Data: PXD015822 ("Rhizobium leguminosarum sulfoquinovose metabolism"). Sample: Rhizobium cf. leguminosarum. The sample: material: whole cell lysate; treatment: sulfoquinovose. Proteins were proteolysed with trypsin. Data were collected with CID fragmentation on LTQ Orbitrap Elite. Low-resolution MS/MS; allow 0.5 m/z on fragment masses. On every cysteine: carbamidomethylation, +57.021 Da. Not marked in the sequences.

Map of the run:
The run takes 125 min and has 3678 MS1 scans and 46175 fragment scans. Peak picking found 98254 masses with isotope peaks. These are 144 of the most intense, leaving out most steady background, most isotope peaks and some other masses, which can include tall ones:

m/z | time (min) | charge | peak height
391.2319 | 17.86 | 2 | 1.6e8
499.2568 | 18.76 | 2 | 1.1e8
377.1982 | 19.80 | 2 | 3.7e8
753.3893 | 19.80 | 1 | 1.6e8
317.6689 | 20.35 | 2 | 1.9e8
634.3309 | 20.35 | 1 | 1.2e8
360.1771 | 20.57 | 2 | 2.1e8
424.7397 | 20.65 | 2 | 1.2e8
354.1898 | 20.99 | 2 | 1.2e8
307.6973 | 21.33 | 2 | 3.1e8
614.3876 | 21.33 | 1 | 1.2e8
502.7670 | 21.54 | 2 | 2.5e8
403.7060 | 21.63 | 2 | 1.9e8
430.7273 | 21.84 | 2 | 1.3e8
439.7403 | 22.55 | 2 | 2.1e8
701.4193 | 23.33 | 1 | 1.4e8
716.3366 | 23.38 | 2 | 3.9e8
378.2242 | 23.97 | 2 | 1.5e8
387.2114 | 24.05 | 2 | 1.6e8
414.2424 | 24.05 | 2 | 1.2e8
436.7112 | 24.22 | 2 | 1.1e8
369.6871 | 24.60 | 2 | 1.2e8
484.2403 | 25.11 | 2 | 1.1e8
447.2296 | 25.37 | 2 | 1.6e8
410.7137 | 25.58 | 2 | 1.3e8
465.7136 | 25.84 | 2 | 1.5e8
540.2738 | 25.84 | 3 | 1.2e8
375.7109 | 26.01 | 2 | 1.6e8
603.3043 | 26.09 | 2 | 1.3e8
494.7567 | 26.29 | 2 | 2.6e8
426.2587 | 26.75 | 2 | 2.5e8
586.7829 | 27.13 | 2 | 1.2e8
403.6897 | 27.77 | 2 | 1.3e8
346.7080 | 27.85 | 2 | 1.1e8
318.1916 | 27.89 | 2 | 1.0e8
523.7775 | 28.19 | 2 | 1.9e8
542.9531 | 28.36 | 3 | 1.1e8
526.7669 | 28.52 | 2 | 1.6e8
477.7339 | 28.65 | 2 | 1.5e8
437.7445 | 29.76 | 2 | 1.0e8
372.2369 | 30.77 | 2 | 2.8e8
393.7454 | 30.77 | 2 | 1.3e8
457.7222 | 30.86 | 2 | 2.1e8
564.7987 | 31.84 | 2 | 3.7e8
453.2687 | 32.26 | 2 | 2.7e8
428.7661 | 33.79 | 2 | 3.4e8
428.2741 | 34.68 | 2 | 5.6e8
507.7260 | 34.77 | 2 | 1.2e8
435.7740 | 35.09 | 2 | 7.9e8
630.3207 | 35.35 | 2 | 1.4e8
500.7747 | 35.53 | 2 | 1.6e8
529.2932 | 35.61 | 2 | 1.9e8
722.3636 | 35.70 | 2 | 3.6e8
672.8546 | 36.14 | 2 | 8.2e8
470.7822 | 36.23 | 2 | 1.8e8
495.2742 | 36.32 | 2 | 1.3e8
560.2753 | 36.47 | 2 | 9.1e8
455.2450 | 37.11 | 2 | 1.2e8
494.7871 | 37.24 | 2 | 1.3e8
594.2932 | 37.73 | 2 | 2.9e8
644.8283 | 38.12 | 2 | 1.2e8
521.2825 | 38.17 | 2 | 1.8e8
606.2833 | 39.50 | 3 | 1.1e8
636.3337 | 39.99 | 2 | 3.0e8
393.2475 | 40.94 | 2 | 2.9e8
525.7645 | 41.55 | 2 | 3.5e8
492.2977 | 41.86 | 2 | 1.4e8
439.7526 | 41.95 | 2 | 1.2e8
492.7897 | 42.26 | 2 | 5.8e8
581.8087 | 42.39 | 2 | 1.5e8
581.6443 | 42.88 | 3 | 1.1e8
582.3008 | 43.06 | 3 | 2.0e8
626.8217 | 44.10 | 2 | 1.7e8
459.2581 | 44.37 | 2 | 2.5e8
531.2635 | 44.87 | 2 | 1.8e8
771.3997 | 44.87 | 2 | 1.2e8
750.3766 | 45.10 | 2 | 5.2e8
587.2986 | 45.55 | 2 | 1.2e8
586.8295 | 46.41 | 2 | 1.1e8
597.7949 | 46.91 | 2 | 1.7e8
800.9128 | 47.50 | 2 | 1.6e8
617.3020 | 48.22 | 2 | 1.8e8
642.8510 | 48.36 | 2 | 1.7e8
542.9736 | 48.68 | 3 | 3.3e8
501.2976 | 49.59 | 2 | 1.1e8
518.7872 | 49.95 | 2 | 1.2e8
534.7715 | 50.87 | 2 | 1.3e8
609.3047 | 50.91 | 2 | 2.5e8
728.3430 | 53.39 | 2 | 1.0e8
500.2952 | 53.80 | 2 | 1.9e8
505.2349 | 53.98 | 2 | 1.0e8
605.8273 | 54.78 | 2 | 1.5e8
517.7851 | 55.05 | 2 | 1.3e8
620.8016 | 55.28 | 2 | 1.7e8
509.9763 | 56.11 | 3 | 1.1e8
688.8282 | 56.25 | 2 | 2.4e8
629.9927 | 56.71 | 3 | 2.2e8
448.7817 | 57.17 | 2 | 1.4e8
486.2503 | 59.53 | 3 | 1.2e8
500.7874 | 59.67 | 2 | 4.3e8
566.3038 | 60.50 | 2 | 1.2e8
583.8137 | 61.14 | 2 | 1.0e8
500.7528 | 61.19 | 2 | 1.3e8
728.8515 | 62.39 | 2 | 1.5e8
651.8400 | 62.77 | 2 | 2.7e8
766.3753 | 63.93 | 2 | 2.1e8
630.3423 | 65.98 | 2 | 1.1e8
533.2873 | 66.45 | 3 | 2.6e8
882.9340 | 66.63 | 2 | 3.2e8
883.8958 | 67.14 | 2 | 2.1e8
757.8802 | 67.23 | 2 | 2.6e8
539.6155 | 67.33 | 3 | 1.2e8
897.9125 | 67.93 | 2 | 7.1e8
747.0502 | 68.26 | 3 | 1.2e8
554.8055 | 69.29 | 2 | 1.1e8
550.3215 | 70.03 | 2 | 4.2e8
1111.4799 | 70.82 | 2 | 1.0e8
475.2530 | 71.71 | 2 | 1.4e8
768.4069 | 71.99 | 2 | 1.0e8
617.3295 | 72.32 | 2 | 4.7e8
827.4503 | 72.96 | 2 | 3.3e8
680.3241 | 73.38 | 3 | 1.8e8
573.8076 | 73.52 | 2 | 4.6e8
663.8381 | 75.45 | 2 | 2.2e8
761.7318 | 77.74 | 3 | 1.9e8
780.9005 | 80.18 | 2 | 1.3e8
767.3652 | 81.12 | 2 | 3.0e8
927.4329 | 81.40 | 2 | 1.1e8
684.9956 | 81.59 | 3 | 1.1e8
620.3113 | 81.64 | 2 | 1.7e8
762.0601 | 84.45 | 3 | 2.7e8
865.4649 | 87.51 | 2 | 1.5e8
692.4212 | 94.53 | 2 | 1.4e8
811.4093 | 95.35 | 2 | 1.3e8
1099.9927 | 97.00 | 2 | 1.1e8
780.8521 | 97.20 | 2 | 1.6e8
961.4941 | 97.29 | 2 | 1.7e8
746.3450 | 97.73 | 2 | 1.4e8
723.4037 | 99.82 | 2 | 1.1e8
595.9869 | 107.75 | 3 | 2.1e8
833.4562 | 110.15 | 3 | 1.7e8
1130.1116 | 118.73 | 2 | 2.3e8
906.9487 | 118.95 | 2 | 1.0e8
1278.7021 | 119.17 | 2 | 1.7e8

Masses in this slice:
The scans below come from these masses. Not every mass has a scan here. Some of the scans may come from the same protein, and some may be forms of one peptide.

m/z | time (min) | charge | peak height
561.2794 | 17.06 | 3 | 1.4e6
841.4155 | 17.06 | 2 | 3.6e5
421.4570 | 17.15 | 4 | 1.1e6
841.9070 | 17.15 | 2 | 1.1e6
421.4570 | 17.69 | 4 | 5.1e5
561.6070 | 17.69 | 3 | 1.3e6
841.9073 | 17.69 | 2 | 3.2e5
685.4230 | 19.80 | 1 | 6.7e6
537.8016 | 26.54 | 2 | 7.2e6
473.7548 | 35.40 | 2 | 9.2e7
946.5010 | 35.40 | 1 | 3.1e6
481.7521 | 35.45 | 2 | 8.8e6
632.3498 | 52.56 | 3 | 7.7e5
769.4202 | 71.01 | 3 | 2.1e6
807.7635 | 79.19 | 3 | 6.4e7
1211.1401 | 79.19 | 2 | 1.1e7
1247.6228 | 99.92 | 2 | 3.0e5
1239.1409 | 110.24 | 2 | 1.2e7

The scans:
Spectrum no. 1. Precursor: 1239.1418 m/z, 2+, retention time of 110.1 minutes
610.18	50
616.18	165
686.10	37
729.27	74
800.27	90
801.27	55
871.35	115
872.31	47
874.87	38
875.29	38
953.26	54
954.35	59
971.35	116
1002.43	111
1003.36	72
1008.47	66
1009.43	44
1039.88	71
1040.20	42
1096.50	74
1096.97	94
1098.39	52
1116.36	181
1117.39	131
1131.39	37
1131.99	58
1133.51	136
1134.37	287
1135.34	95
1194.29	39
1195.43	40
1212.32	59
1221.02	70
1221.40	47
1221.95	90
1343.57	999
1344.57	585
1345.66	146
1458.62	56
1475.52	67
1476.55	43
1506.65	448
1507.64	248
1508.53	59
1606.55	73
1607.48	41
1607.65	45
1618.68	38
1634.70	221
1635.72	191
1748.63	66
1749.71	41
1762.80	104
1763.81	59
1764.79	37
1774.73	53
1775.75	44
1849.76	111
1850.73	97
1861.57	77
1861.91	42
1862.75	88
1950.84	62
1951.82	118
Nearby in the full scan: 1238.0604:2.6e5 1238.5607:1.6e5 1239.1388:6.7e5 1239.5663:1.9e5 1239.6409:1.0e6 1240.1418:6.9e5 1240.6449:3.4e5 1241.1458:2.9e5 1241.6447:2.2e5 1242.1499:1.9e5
Top candidate: EGVIGATSQQYPLMMAALGVEAIK (confidence 0.99)
Identified fragments: 616.18 [y_6+], 729.27 [y_7+ +L], 800.27 [y_8+ +A], 871.35 [y_9+ +A], 1002.43 [y_10+ +M], 1133.51 [y_11+ +M], 1343.57 [y_13+ +PL], 1506.65 [y_14+ +Y], 1634.70 [y_15+ +Q], 1762.80 [y_16+ +Q], 1849.76 [y_17+ +S], 1950.84 [y_18+ +T], 1039.88 [y_20++ +GA], 1096.97 [y_21++ +I], 971.35 [b_10+], 1134.37 [b_11+ +Y], 1475.52 [b_14+ +PLM], 1606.55 [b_15+ +M], 1748.63 [b_17+ +AA], 1861.91 [b_18+ +L], 610.18 [b_7-H2O+], 953.26 [b_10-H2O+], 954.35 [b_10-NH3+], 1116.36 [b_11-H2O+], 1458.62 [b_14-NH3+], 801.27 [y_8+ M+1], 872.31 [y_9+ M+1], 1003.36 [y_10+ M+1], 1135.34 [b_11+ M+1], 1476.55 [b_14+ M+1], 1507.64 [y_14+ M+1], 1607.48 [b_15+ M+1], 1635.72 [y_15+ M+1], 1749.71 [b_17+ M+1], 1763.81 [y_16+ M+1], 1850.73 [y_17+ M+1]

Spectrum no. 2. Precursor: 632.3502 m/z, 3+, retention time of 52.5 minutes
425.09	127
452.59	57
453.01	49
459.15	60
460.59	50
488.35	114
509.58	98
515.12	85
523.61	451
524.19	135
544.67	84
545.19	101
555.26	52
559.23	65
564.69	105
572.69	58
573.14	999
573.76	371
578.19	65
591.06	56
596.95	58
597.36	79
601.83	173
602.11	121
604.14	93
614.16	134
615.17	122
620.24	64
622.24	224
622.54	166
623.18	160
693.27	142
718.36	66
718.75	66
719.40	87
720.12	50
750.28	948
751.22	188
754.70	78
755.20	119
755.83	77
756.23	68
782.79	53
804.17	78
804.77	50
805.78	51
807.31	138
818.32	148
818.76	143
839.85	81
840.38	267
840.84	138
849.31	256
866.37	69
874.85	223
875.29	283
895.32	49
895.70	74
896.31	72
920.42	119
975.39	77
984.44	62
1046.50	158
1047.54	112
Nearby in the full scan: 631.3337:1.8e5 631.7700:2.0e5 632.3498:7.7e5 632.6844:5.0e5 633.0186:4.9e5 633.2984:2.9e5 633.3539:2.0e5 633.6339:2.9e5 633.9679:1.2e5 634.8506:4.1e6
Top candidate: VIHTINEPAAVGAYQALK (confidence 0.99)
Identified fragments: 459.15 [y_4+], 622.24 [y_5+ +Y], 693.27 [y_6+ +A], 750.28 [y_7+ +G], 849.31 [y_8+ +V], 425.09 [y_8++], 920.42 [y_9+ +A], 460.59 [y_9++], 545.19 [y_11++ +PA], 807.31 [b_7+], 975.39 [b_9+ +PA], 488.35 [b_9++], 1046.50 [b_10+ +A], 523.61 [b_10++], 573.14 [b_11++ +V], 601.83 [b_12++ +G], 718.75 [b_14++ +AY], 782.79 [b_15++ +Q], 818.32 [b_16++ +A], 874.85 [b_17++ +L], 751.22 [y_7+ M+1], 1047.54 [b_10+ M+1]

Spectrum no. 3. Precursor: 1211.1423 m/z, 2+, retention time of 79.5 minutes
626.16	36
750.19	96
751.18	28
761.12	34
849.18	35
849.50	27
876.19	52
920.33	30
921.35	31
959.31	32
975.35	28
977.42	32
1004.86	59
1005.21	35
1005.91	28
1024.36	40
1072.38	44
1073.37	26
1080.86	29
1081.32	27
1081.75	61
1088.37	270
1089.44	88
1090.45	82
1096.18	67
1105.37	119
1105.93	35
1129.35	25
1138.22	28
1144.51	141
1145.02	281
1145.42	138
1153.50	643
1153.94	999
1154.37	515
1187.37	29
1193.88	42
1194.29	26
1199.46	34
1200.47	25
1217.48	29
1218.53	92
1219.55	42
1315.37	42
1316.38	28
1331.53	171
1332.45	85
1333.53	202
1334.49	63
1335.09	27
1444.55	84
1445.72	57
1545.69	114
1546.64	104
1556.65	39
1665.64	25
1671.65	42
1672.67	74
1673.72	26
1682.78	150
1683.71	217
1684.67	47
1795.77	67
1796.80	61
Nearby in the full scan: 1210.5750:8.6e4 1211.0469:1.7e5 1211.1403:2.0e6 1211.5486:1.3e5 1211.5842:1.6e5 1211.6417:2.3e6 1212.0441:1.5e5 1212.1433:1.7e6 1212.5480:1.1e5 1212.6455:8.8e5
Relative to scan 2, this peptide measures about 526.24 Da heavier. Recurring here: scan 2's y_7+ and y_9+. Moved by the same mass: scan 2's b_7+ to 1333.53 (b_12+ here).
Top candidate: DPSINVIHTINEPAAVGAYQALK (confidence 0.99)
Identified fragments: 750.19 [y_7+], 920.33 [y_9+ +AV], 1088.37 [y_11+ +PA], 1217.48 [y_12+ +E], 1331.53 [y_13+ +N], 1444.55 [y_14+ +I], 1545.69 [y_15+ +T], 1682.78 [y_16+ +H], 1795.77 [y_17+ +I], 1004.86 [y_19++ +NV], 1105.37 [y_21++ +SI], 1153.94 [y_22++ +P], 626.16 [b_6+], 876.19 [b_8+ +IH], 977.42 [b_9+ +T], 1090.45 [b_10+ +I], 1333.53 [b_12+ +NE], 1671.65 [b_16+], 1199.46 [y_12-H2O+], 1665.64 [y_16-NH3+], 1144.51 [y_22-H2O++], 959.31 [b_9-H2O+], 1072.38 [b_10-H2O+], 1187.37 [b_11-NH3+], 751.18 [y_7+ M+1], 1089.44 [y_11+ M+1], 1332.45 [y_13+ M+1], 1334.49 [b_12+ M+1], 1445.72 [y_14+ M+1], 1546.64 [y_15+ M+1], 1796.80 [y_17+ M+1]

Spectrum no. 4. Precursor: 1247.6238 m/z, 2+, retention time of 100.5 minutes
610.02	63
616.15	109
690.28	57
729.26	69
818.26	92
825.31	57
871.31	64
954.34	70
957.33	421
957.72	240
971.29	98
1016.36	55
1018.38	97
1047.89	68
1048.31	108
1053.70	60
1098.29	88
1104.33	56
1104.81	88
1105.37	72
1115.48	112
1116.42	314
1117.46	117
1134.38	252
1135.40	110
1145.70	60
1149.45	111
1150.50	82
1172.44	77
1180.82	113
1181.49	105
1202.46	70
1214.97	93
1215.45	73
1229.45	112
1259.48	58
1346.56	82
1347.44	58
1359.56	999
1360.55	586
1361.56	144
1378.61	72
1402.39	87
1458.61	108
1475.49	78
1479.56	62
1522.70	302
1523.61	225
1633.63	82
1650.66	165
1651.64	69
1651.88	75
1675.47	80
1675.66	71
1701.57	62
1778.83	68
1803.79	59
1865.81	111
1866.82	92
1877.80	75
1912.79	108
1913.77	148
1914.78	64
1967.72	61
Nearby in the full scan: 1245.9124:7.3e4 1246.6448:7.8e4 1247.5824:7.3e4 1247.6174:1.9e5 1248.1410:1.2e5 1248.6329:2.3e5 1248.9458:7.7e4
Top candidate: EGVIGATSQQYPLMM[Oxidation]AALGVEAIK as its M+1 isotope (confidence 0.90)
Identified fragments: 616.15 [y_6+], 729.26 [y_7+ +L], 871.31 [y_9+ +AA], 1018.38 [y_10+ +M[Oxidation]], 1149.45 [y_11+ +M], 1359.56 [y_13+ +PL], 1522.70 [y_14+ +Y], 1650.66 [y_15+ +Q], 1778.83 [y_16+ +Q], 1865.81 [y_17+ +S], 1047.89 [y_20++ +GAT], 1104.33 [y_21++ +I], 971.29 [b_10+], 1134.38 [b_11+ +Y], 1475.49 [b_14+ +PLM], 1877.80 [b_18+], 1633.63 [y_15-NH3+], 610.02 [b_7-H2O+], 825.31 [b_9-H2O+], 954.34 [b_10-NH3+], 1116.42 [b_11-H2O+], 1458.61 [b_14-NH3+], 1675.66 [b_16-H2O+], 1117.46 [b_11-H2O+ M+1], 1135.40 [b_11+ M+1], 1150.50 [y_11+ M+1], 1360.55 [y_13+ M+1], 1523.61 [y_14+ M+1], 1651.64 [y_15+ M+1], 1866.82 [y_17+ M+1]

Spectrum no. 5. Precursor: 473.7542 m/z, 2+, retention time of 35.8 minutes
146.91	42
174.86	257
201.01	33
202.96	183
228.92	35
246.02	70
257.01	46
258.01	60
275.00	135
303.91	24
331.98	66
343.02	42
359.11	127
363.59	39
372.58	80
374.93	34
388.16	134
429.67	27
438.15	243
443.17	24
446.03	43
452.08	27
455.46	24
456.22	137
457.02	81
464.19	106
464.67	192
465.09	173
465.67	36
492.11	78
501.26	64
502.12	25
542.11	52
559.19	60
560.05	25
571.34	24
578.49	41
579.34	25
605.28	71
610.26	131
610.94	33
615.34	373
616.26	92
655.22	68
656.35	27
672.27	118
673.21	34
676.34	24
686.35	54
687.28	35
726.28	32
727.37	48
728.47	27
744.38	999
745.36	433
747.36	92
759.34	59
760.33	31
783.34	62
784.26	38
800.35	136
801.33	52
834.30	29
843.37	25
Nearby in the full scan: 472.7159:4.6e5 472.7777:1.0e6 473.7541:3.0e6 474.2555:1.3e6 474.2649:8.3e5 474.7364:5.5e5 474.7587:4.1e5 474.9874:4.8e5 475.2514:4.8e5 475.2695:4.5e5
Top candidate: AMENLLQK (confidence 0.99)
Identified fragments: 275.00 [y_2+ +QK], 388.16 [y_3+ +L], 501.26 [y_4+ +L], 615.34 [y_5+ +N], 744.38 [y_6+ +E], 438.15 [y_7++ +M], 202.96 [b_2+ +AM], 331.98 [b_3+ +E], 446.03 [b_4+ +N], 559.19 [b_5+ +L], 672.27 [b_6+ +L], 800.35 [b_7+ +Q], 726.28 [y_6-H2O+], 727.37 [y_6-NH3+], 542.11 [b_5-NH3+], 655.22 [b_6-NH3+], 783.34 [b_7-NH3+], 464.67 [parent-H2O++], 502.12 [y_4+ M+1], 560.05 [b_5+ M+1], 616.26 [y_5+ M+1], 656.35 [b_6-NH3+ M+1], 673.21 [b_6+ M+1], 728.47 [y_6-NH3+ M+1], 745.36 [y_6+ M+1], 784.26 [b_7-NH3+ M+1], 801.33 [b_7+ M+1]

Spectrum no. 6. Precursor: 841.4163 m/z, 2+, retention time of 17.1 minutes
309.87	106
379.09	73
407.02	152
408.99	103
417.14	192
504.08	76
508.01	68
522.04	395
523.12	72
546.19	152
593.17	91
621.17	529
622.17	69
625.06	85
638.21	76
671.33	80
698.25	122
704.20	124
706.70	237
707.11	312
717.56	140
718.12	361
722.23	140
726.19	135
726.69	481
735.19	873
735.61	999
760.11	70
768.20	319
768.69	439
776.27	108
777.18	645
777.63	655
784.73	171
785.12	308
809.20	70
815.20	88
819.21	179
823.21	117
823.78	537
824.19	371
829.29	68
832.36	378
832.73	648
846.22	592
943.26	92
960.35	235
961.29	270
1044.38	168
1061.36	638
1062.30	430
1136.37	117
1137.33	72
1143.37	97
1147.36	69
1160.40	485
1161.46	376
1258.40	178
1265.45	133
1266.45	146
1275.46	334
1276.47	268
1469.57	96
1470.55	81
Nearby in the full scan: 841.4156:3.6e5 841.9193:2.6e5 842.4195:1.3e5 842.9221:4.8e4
Top candidate: IVGHDVTNGNEEGGRK (confidence 0.99)
Identified fragments: 417.14 [y_4+], 546.19 [y_5+ +E], 846.22 [y_8+ +GNE], 960.35 [y_9+ +N], 1061.36 [y_10+ +T], 1160.40 [y_11+ +V], 1275.46 [y_12+ +D], 638.21 [y_12++], 707.11 [y_13++ +H], 1469.57 [y_14+ +G], 735.61 [y_14++], 785.12 [y_15++ +V], 407.02 [b_4+], 522.04 [b_5+ +D], 621.17 [b_6+ +V], 722.23 [b_7+ +T], 1136.37 [b_11+], 1265.45 [b_12+ +E], 768.20 [b_15++ +GGR], 829.29 [y_8-NH3+], 943.26 [y_9-NH3+], 1044.38 [y_10-NH3+], 1143.37 [y_11-NH3+], 1258.40 [y_12-NH3+], 726.19 [y_14-H2O++], 504.08 [b_5-H2O+], 704.20 [b_7-H2O+], 819.21 [b_8-NH3+], 379.09 [a_4+], 593.17 [a_6+], 832.73 [parent-H2O++], 523.12 [b_5+ M+1], 622.17 [b_6+ M+1], 1062.30 [y_10+ M+1], 1137.33 [b_11+ M+1], 1161.46 [y_11+ M+1], 1276.47 [y_12+ M+1], 1470.55 [y_14+ M+1]

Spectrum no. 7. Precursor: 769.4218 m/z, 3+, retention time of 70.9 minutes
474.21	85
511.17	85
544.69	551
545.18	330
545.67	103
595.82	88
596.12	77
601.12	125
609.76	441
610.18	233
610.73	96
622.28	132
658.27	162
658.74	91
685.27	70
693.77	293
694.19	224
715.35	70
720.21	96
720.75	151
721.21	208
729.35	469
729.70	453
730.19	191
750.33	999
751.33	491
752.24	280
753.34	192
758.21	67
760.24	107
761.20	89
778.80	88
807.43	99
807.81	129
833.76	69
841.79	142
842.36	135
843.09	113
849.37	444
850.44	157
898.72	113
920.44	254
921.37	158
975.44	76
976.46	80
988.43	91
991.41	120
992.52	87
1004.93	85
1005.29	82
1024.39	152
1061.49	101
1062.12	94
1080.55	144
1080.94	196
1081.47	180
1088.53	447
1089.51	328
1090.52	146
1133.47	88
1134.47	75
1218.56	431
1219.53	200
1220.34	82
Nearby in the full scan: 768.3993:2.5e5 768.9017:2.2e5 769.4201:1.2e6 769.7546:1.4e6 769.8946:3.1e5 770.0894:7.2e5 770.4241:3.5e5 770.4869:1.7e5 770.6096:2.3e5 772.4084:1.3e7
Against scan 3, the neutral mass is about 115.03 Da lighter. Recurring here: scan 3's y_7+, y_9+, y_11+ and y_19++. Moved by the same mass: that scan's b_6+ to 511.17 (b_5+ here), b_10+ to 975.44 (b_9+ here), b_12+ to 1218.56 (b_11+ here).
Top candidate: PSINVIHTINEPAAVGAYQALK (confidence 0.99)
Identified fragments: 622.28 [y_5+], 750.33 [y_7+ +GA], 849.37 [y_8+ +V], 920.44 [y_9+ +A], 991.41 [y_10+ +A], 1088.53 [y_11+ +P], 544.69 [y_11++], 841.79 [y_16++], 898.72 [y_17++ +I], 1004.93 [y_19++ +NV], 511.17 [b_5+], 975.44 [b_9+], 1218.56 [b_11+ +NE], 658.27 [b_12++ +P], 693.77 [b_13++ +A], 729.35 [b_14++ +A], 778.80 [b_15++ +V], 807.43 [b_16++ +G], 843.09 [b_17++ +A], 988.43 [b_19++ +YQ], 1080.55 [b_21++ +AL], 609.76 [b_11++ or y_12++], 1061.49 [y_20++ or a_10+], 751.33 [y_7+ M+1], 850.44 [y_8+ M+1], 921.37 [y_9+ M+1], 992.52 [y_10+ M+1], 1219.53 [b_11+ M+1]

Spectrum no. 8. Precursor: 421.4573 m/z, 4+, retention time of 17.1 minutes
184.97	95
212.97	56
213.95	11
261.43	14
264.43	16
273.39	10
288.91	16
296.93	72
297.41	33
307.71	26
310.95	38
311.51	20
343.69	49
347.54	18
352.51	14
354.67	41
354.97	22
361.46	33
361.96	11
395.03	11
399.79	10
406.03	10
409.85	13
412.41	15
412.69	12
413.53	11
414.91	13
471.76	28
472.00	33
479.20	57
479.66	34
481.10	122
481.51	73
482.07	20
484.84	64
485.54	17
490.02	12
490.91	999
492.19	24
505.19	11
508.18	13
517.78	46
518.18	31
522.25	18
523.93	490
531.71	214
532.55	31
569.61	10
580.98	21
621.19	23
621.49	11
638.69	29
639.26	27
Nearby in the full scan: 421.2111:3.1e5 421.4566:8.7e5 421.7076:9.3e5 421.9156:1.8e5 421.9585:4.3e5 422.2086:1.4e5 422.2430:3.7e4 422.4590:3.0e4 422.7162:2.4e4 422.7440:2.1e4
Top candidate: IVGHDVTN[Deamidated]GNEEGGRK (confidence 0.85); or IVGHDVTNGN[Deamidated]EEGGRK (confidence 0.05)
The peaks do not settle the modification site.
Identified fragments under the best match: 481.10 [y_9++], 531.71 [y_10++ +T], 490.91 [y_14+++], 523.93 [y_15+++ +V], 621.19 [b_6+], 184.97 [a_2+]

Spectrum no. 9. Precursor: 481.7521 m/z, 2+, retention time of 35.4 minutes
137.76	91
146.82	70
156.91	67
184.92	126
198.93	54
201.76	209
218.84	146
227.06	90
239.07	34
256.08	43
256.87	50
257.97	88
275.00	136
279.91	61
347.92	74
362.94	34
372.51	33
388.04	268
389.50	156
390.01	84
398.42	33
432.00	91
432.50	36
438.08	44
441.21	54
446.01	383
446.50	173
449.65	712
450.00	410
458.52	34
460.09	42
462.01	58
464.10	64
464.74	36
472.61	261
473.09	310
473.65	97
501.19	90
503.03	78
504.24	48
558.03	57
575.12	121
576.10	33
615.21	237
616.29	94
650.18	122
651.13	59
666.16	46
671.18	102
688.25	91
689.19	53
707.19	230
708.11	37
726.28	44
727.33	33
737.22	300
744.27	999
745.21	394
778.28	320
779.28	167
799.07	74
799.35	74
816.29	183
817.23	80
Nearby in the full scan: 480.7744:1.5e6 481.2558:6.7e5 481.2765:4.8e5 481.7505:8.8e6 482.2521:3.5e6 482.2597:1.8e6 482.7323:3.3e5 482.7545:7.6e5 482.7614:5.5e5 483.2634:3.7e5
Against scan 5, this peptide measures about 16.00 Da heavier. Recurring here: scan 5's y_2+, y_3+, y_4+, y_5+ and y_6+. Moved by the same mass: scan 5's b_2+ to 218.84, b_3+ to 347.92, b_4+ to 462.01, b_5+ to 575.12, b_6+ to 688.25.
Top candidate: AM[Oxidation]ENLLQK (confidence 0.99)
Identified fragments: 146.82 [y_1+ +K], 275.00 [y_2+ +Q], 388.04 [y_3+ +L], 501.19 [y_4+ +L], 615.21 [y_5+ +N], 744.27 [y_6+ +E], 446.01 [y_7++ +M[Oxidation]], 218.84 [b_2+ +AM[Oxidation]], 347.92 [b_3+ +E], 462.01 [b_4+ +N], 575.12 [b_5+ +L], 688.25 [b_6+ +L], 816.29 [b_7+ +Q], 257.97 [y_2-NH3+], 726.28 [y_6-H2O+], 558.03 [b_5-NH3+], 671.18 [b_6-NH3+], 472.61 [parent-H2O++], 576.10 [b_5+ M+1], 616.29 [y_5+ M+1], 689.19 [b_6+ M+1], 745.21 [y_6+ M+1], 817.23 [b_7+ M+1]

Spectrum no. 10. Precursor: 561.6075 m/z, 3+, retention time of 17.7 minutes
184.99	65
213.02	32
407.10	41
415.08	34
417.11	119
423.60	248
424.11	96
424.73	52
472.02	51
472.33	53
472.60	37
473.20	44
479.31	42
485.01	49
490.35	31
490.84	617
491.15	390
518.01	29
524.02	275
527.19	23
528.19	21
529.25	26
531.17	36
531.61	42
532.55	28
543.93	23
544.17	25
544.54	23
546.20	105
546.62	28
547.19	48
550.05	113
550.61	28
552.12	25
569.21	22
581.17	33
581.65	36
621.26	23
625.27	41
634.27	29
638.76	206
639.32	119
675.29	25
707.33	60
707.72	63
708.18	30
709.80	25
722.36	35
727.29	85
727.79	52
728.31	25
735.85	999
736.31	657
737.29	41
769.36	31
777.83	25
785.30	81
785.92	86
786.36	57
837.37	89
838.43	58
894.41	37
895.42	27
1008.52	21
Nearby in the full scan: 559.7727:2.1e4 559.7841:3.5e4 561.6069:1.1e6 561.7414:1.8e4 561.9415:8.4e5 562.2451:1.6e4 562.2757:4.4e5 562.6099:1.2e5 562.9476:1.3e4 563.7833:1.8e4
Same neutral mass as scan 8, at another charge. Recurring here: scan 8's b_6+, y_14+++ and y_15+++.
Top candidate: IVGHDVTN[Deamidated]GNEEGGRK (confidence 0.98)
Identified fragments: 417.11 [y_4+], 546.20 [y_5+ +E], 675.29 [y_6+ +E], 423.60 [y_8++ +GN], 581.17 [y_11++ +VTN[Deamidated]], 638.76 [y_12++ +D], 707.33 [y_13++ +H], 735.85 [y_14++ +G], 490.84 [y_14+++], 785.30 [y_15++ +V], 524.02 [y_15+++], 213.02 [b_2+ +IV], 407.10 [b_4+ +GH], 621.26 [b_6+ +DV], 722.36 [b_7+ +T], 837.37 [b_8+ +N[Deamidated]], 894.41 [b_9+ +G], 1008.52 [b_10+ +N], 569.21 [b_11++ +E], 184.99 [a_2+], 727.29 [y_14-NH3++ or y_14-H2O++], 838.43 [b_8+ M+1], 895.42 [b_9+ M+1]

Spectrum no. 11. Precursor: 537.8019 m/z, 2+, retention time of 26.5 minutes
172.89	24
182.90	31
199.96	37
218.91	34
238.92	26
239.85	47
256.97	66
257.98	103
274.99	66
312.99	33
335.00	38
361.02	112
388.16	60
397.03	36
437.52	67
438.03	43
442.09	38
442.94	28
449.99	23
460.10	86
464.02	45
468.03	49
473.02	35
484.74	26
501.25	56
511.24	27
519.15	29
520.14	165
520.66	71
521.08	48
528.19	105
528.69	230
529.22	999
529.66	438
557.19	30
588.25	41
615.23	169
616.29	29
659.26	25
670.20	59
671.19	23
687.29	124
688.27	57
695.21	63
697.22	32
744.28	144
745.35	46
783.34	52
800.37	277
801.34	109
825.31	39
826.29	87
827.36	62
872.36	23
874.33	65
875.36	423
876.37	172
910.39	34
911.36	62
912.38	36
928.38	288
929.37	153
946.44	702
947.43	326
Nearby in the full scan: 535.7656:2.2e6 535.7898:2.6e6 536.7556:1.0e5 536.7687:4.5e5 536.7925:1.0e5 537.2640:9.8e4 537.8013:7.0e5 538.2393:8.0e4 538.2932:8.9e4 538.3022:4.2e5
Compared with scan 5, the neutral mass is about 128.10 Da heavier. Recurring here: that scan's y_2+, y_3+, y_4+, y_5+ and y_6+. Shifted by that mass: that scan's b_3+ to 460.10 (b_4+ here), b_5+ to 687.29 (b_6+ here), b_6+ to 800.37 (b_7+ here), b_7+ to 928.38 (b_8+ here).
Top candidate: KAMENLLQK (confidence 0.99)
Identified fragments: 274.99 [y_2+ +QK], 388.16 [y_3+ +L], 501.25 [y_4+ +L], 615.23 [y_5+ +N], 744.28 [y_6+ +E], 875.36 [y_7+ +M], 946.44 [y_8+ +A], 199.96 [b_2+ +KA], 460.10 [b_4+ +ME], 687.29 [b_6+ +NL], 800.37 [b_7+ +L], 928.38 [b_8+ +Q], 257.98 [y_2-NH3+], 312.99 [b_3-H2O+], 442.09 [b_4-H2O+], 557.19 [b_5-NH3+], 670.20 [b_6-NH3+], 783.34 [b_7-NH3+], 910.39 [b_8-H2O+], 911.36 [b_8-NH3+], 659.26 [a_6+], 528.69 [parent-H2O++], 529.66 [parent-NH3++], 616.29 [y_5+ M+1], 671.19 [b_6-NH3+ M+1], 688.27 [b_6+ M+1], 745.35 [y_6+ M+1], 801.34 [b_7+ M+1], 876.37 [y_7+ M+1], 912.38 [b_8-NH3+ M+1], 947.43 [y_8+ M+1]

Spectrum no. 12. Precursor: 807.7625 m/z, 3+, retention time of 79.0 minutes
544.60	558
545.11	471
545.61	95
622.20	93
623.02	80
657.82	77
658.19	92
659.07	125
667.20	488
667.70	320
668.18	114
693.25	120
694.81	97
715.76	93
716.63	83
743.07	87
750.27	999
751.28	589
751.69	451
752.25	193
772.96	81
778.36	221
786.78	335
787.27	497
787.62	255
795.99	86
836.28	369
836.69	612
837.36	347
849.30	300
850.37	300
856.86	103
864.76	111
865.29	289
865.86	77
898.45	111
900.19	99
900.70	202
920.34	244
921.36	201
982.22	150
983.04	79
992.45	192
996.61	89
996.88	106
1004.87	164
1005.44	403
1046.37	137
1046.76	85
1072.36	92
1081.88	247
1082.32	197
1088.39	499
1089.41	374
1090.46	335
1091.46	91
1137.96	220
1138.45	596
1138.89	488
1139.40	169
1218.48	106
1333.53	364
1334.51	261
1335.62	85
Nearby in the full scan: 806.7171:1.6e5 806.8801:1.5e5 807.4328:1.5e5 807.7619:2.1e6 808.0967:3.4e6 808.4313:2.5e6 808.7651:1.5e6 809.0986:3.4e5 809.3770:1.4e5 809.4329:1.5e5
The same neutral mass as scan 3, at another charge. Shared peaks include that scan's b_12+, y_7+, y_9+ and y_11+.
Top candidate: DPSINVIHTINEPAAVGAYQALK (confidence 0.99)
Identified fragments: 622.20 [y_5+], 693.25 [y_6+ +A], 750.27 [y_7+ +G], 849.30 [y_8+ +V], 920.34 [y_9+ +A], 1088.39 [y_11+ +PA], 544.60 [y_11++], 898.45 [y_17++], 1005.44 [y_19++ +NV], 1333.53 [b_12+], 667.20 [b_12++], 715.76 [b_13++ +P], 751.69 [b_14++ +A], 787.27 [b_15++ +A], 836.69 [b_16++ +V], 865.29 [b_17++ +G], 982.22 [b_19++ +AY], 1046.37 [b_20++ +Q], 1081.88 [b_21++ +A], 1138.45 [b_22++ +L], 1072.36 [b_10-H2O+ or b_21-H2O++], 1089.41 [y_11+ M+1], 1334.51 [b_12+ M+1]

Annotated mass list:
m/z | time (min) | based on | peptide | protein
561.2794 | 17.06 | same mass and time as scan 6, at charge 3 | IVGHDVTNGNEEGGRK | Periplasmic binding protein domain family protein (A0A2Z4YHW9)
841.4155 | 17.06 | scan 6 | IVGHDVTNGNEEGGRK | Periplasmic binding protein domain family protein (A0A2Z4YHW9)
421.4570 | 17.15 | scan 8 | IVGHDVTN[Deamidated]GNEEGGRK (site uncertain) | Periplasmic binding protein domain family protein (A0A2Z4YHW9)
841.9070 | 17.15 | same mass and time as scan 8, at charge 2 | IVGHDVTN[Deamidated]GNEEGGRK (site uncertain) | Periplasmic binding protein domain family protein (A0A2Z4YHW9)
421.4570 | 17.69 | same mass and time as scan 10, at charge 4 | IVGHDVTN[Deamidated]GNEEGGRK | Periplasmic binding protein domain family protein (A0A2Z4YHW9)
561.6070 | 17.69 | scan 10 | IVGHDVTN[Deamidated]GNEEGGRK | Periplasmic binding protein domain family protein (A0A2Z4YHW9)
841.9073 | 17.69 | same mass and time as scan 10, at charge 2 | IVGHDVTN[Deamidated]GNEEGGRK | Periplasmic binding protein domain family protein (A0A2Z4YHW9)
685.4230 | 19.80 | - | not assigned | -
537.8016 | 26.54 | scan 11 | KAMENLLQK | Periplasmic binding protein domain family protein (A0A2Z4YHW9)
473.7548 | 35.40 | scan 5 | AMENLLQK | Periplasmic binding protein domain family protein (A0A2Z4YHW9)
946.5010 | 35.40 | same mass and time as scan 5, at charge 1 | AMENLLQK | Periplasmic binding protein domain family protein (A0A2Z4YHW9)
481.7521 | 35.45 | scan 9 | AM[Oxidation]ENLLQK | Periplasmic binding protein domain family protein (A0A2Z4YHW9)
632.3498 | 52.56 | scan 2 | VIHTINEPAAVGAYQALK | Periplasmic binding protein domain family protein (A0A2Z4YHW9)
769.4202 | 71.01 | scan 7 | PSINVIHTINEPAAVGAYQALK | Periplasmic binding protein domain family protein (A0A2Z4YHW9)
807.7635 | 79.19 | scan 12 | DPSINVIHTINEPAAVGAYQALK | Periplasmic binding protein domain family protein (A0A2Z4YHW9)
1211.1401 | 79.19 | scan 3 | DPSINVIHTINEPAAVGAYQALK | Periplasmic binding protein domain family protein (A0A2Z4YHW9)
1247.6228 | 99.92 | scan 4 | EGVIGATSQQYPLMM[Oxidation]AALGVEAIK as its M+1 isotope | Periplasmic binding protein domain family protein (A0A2Z4YHW9)
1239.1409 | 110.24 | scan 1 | EGVIGATSQQYPLMMAALGVEAIK | Periplasmic binding protein domain family protein (A0A2Z4YHW9)

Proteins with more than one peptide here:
- Scans 1, 2, 3, 4, 5, 6, 7, 8, 9, 10, 11 and 12: 7 peptides of Periplasmic binding protein domain family protein (DLJ82_3466, A0A2Z4YHW9, Rhizobium leguminosarum). These scans cover residues 198-244 and 269-292 of its 339 residues.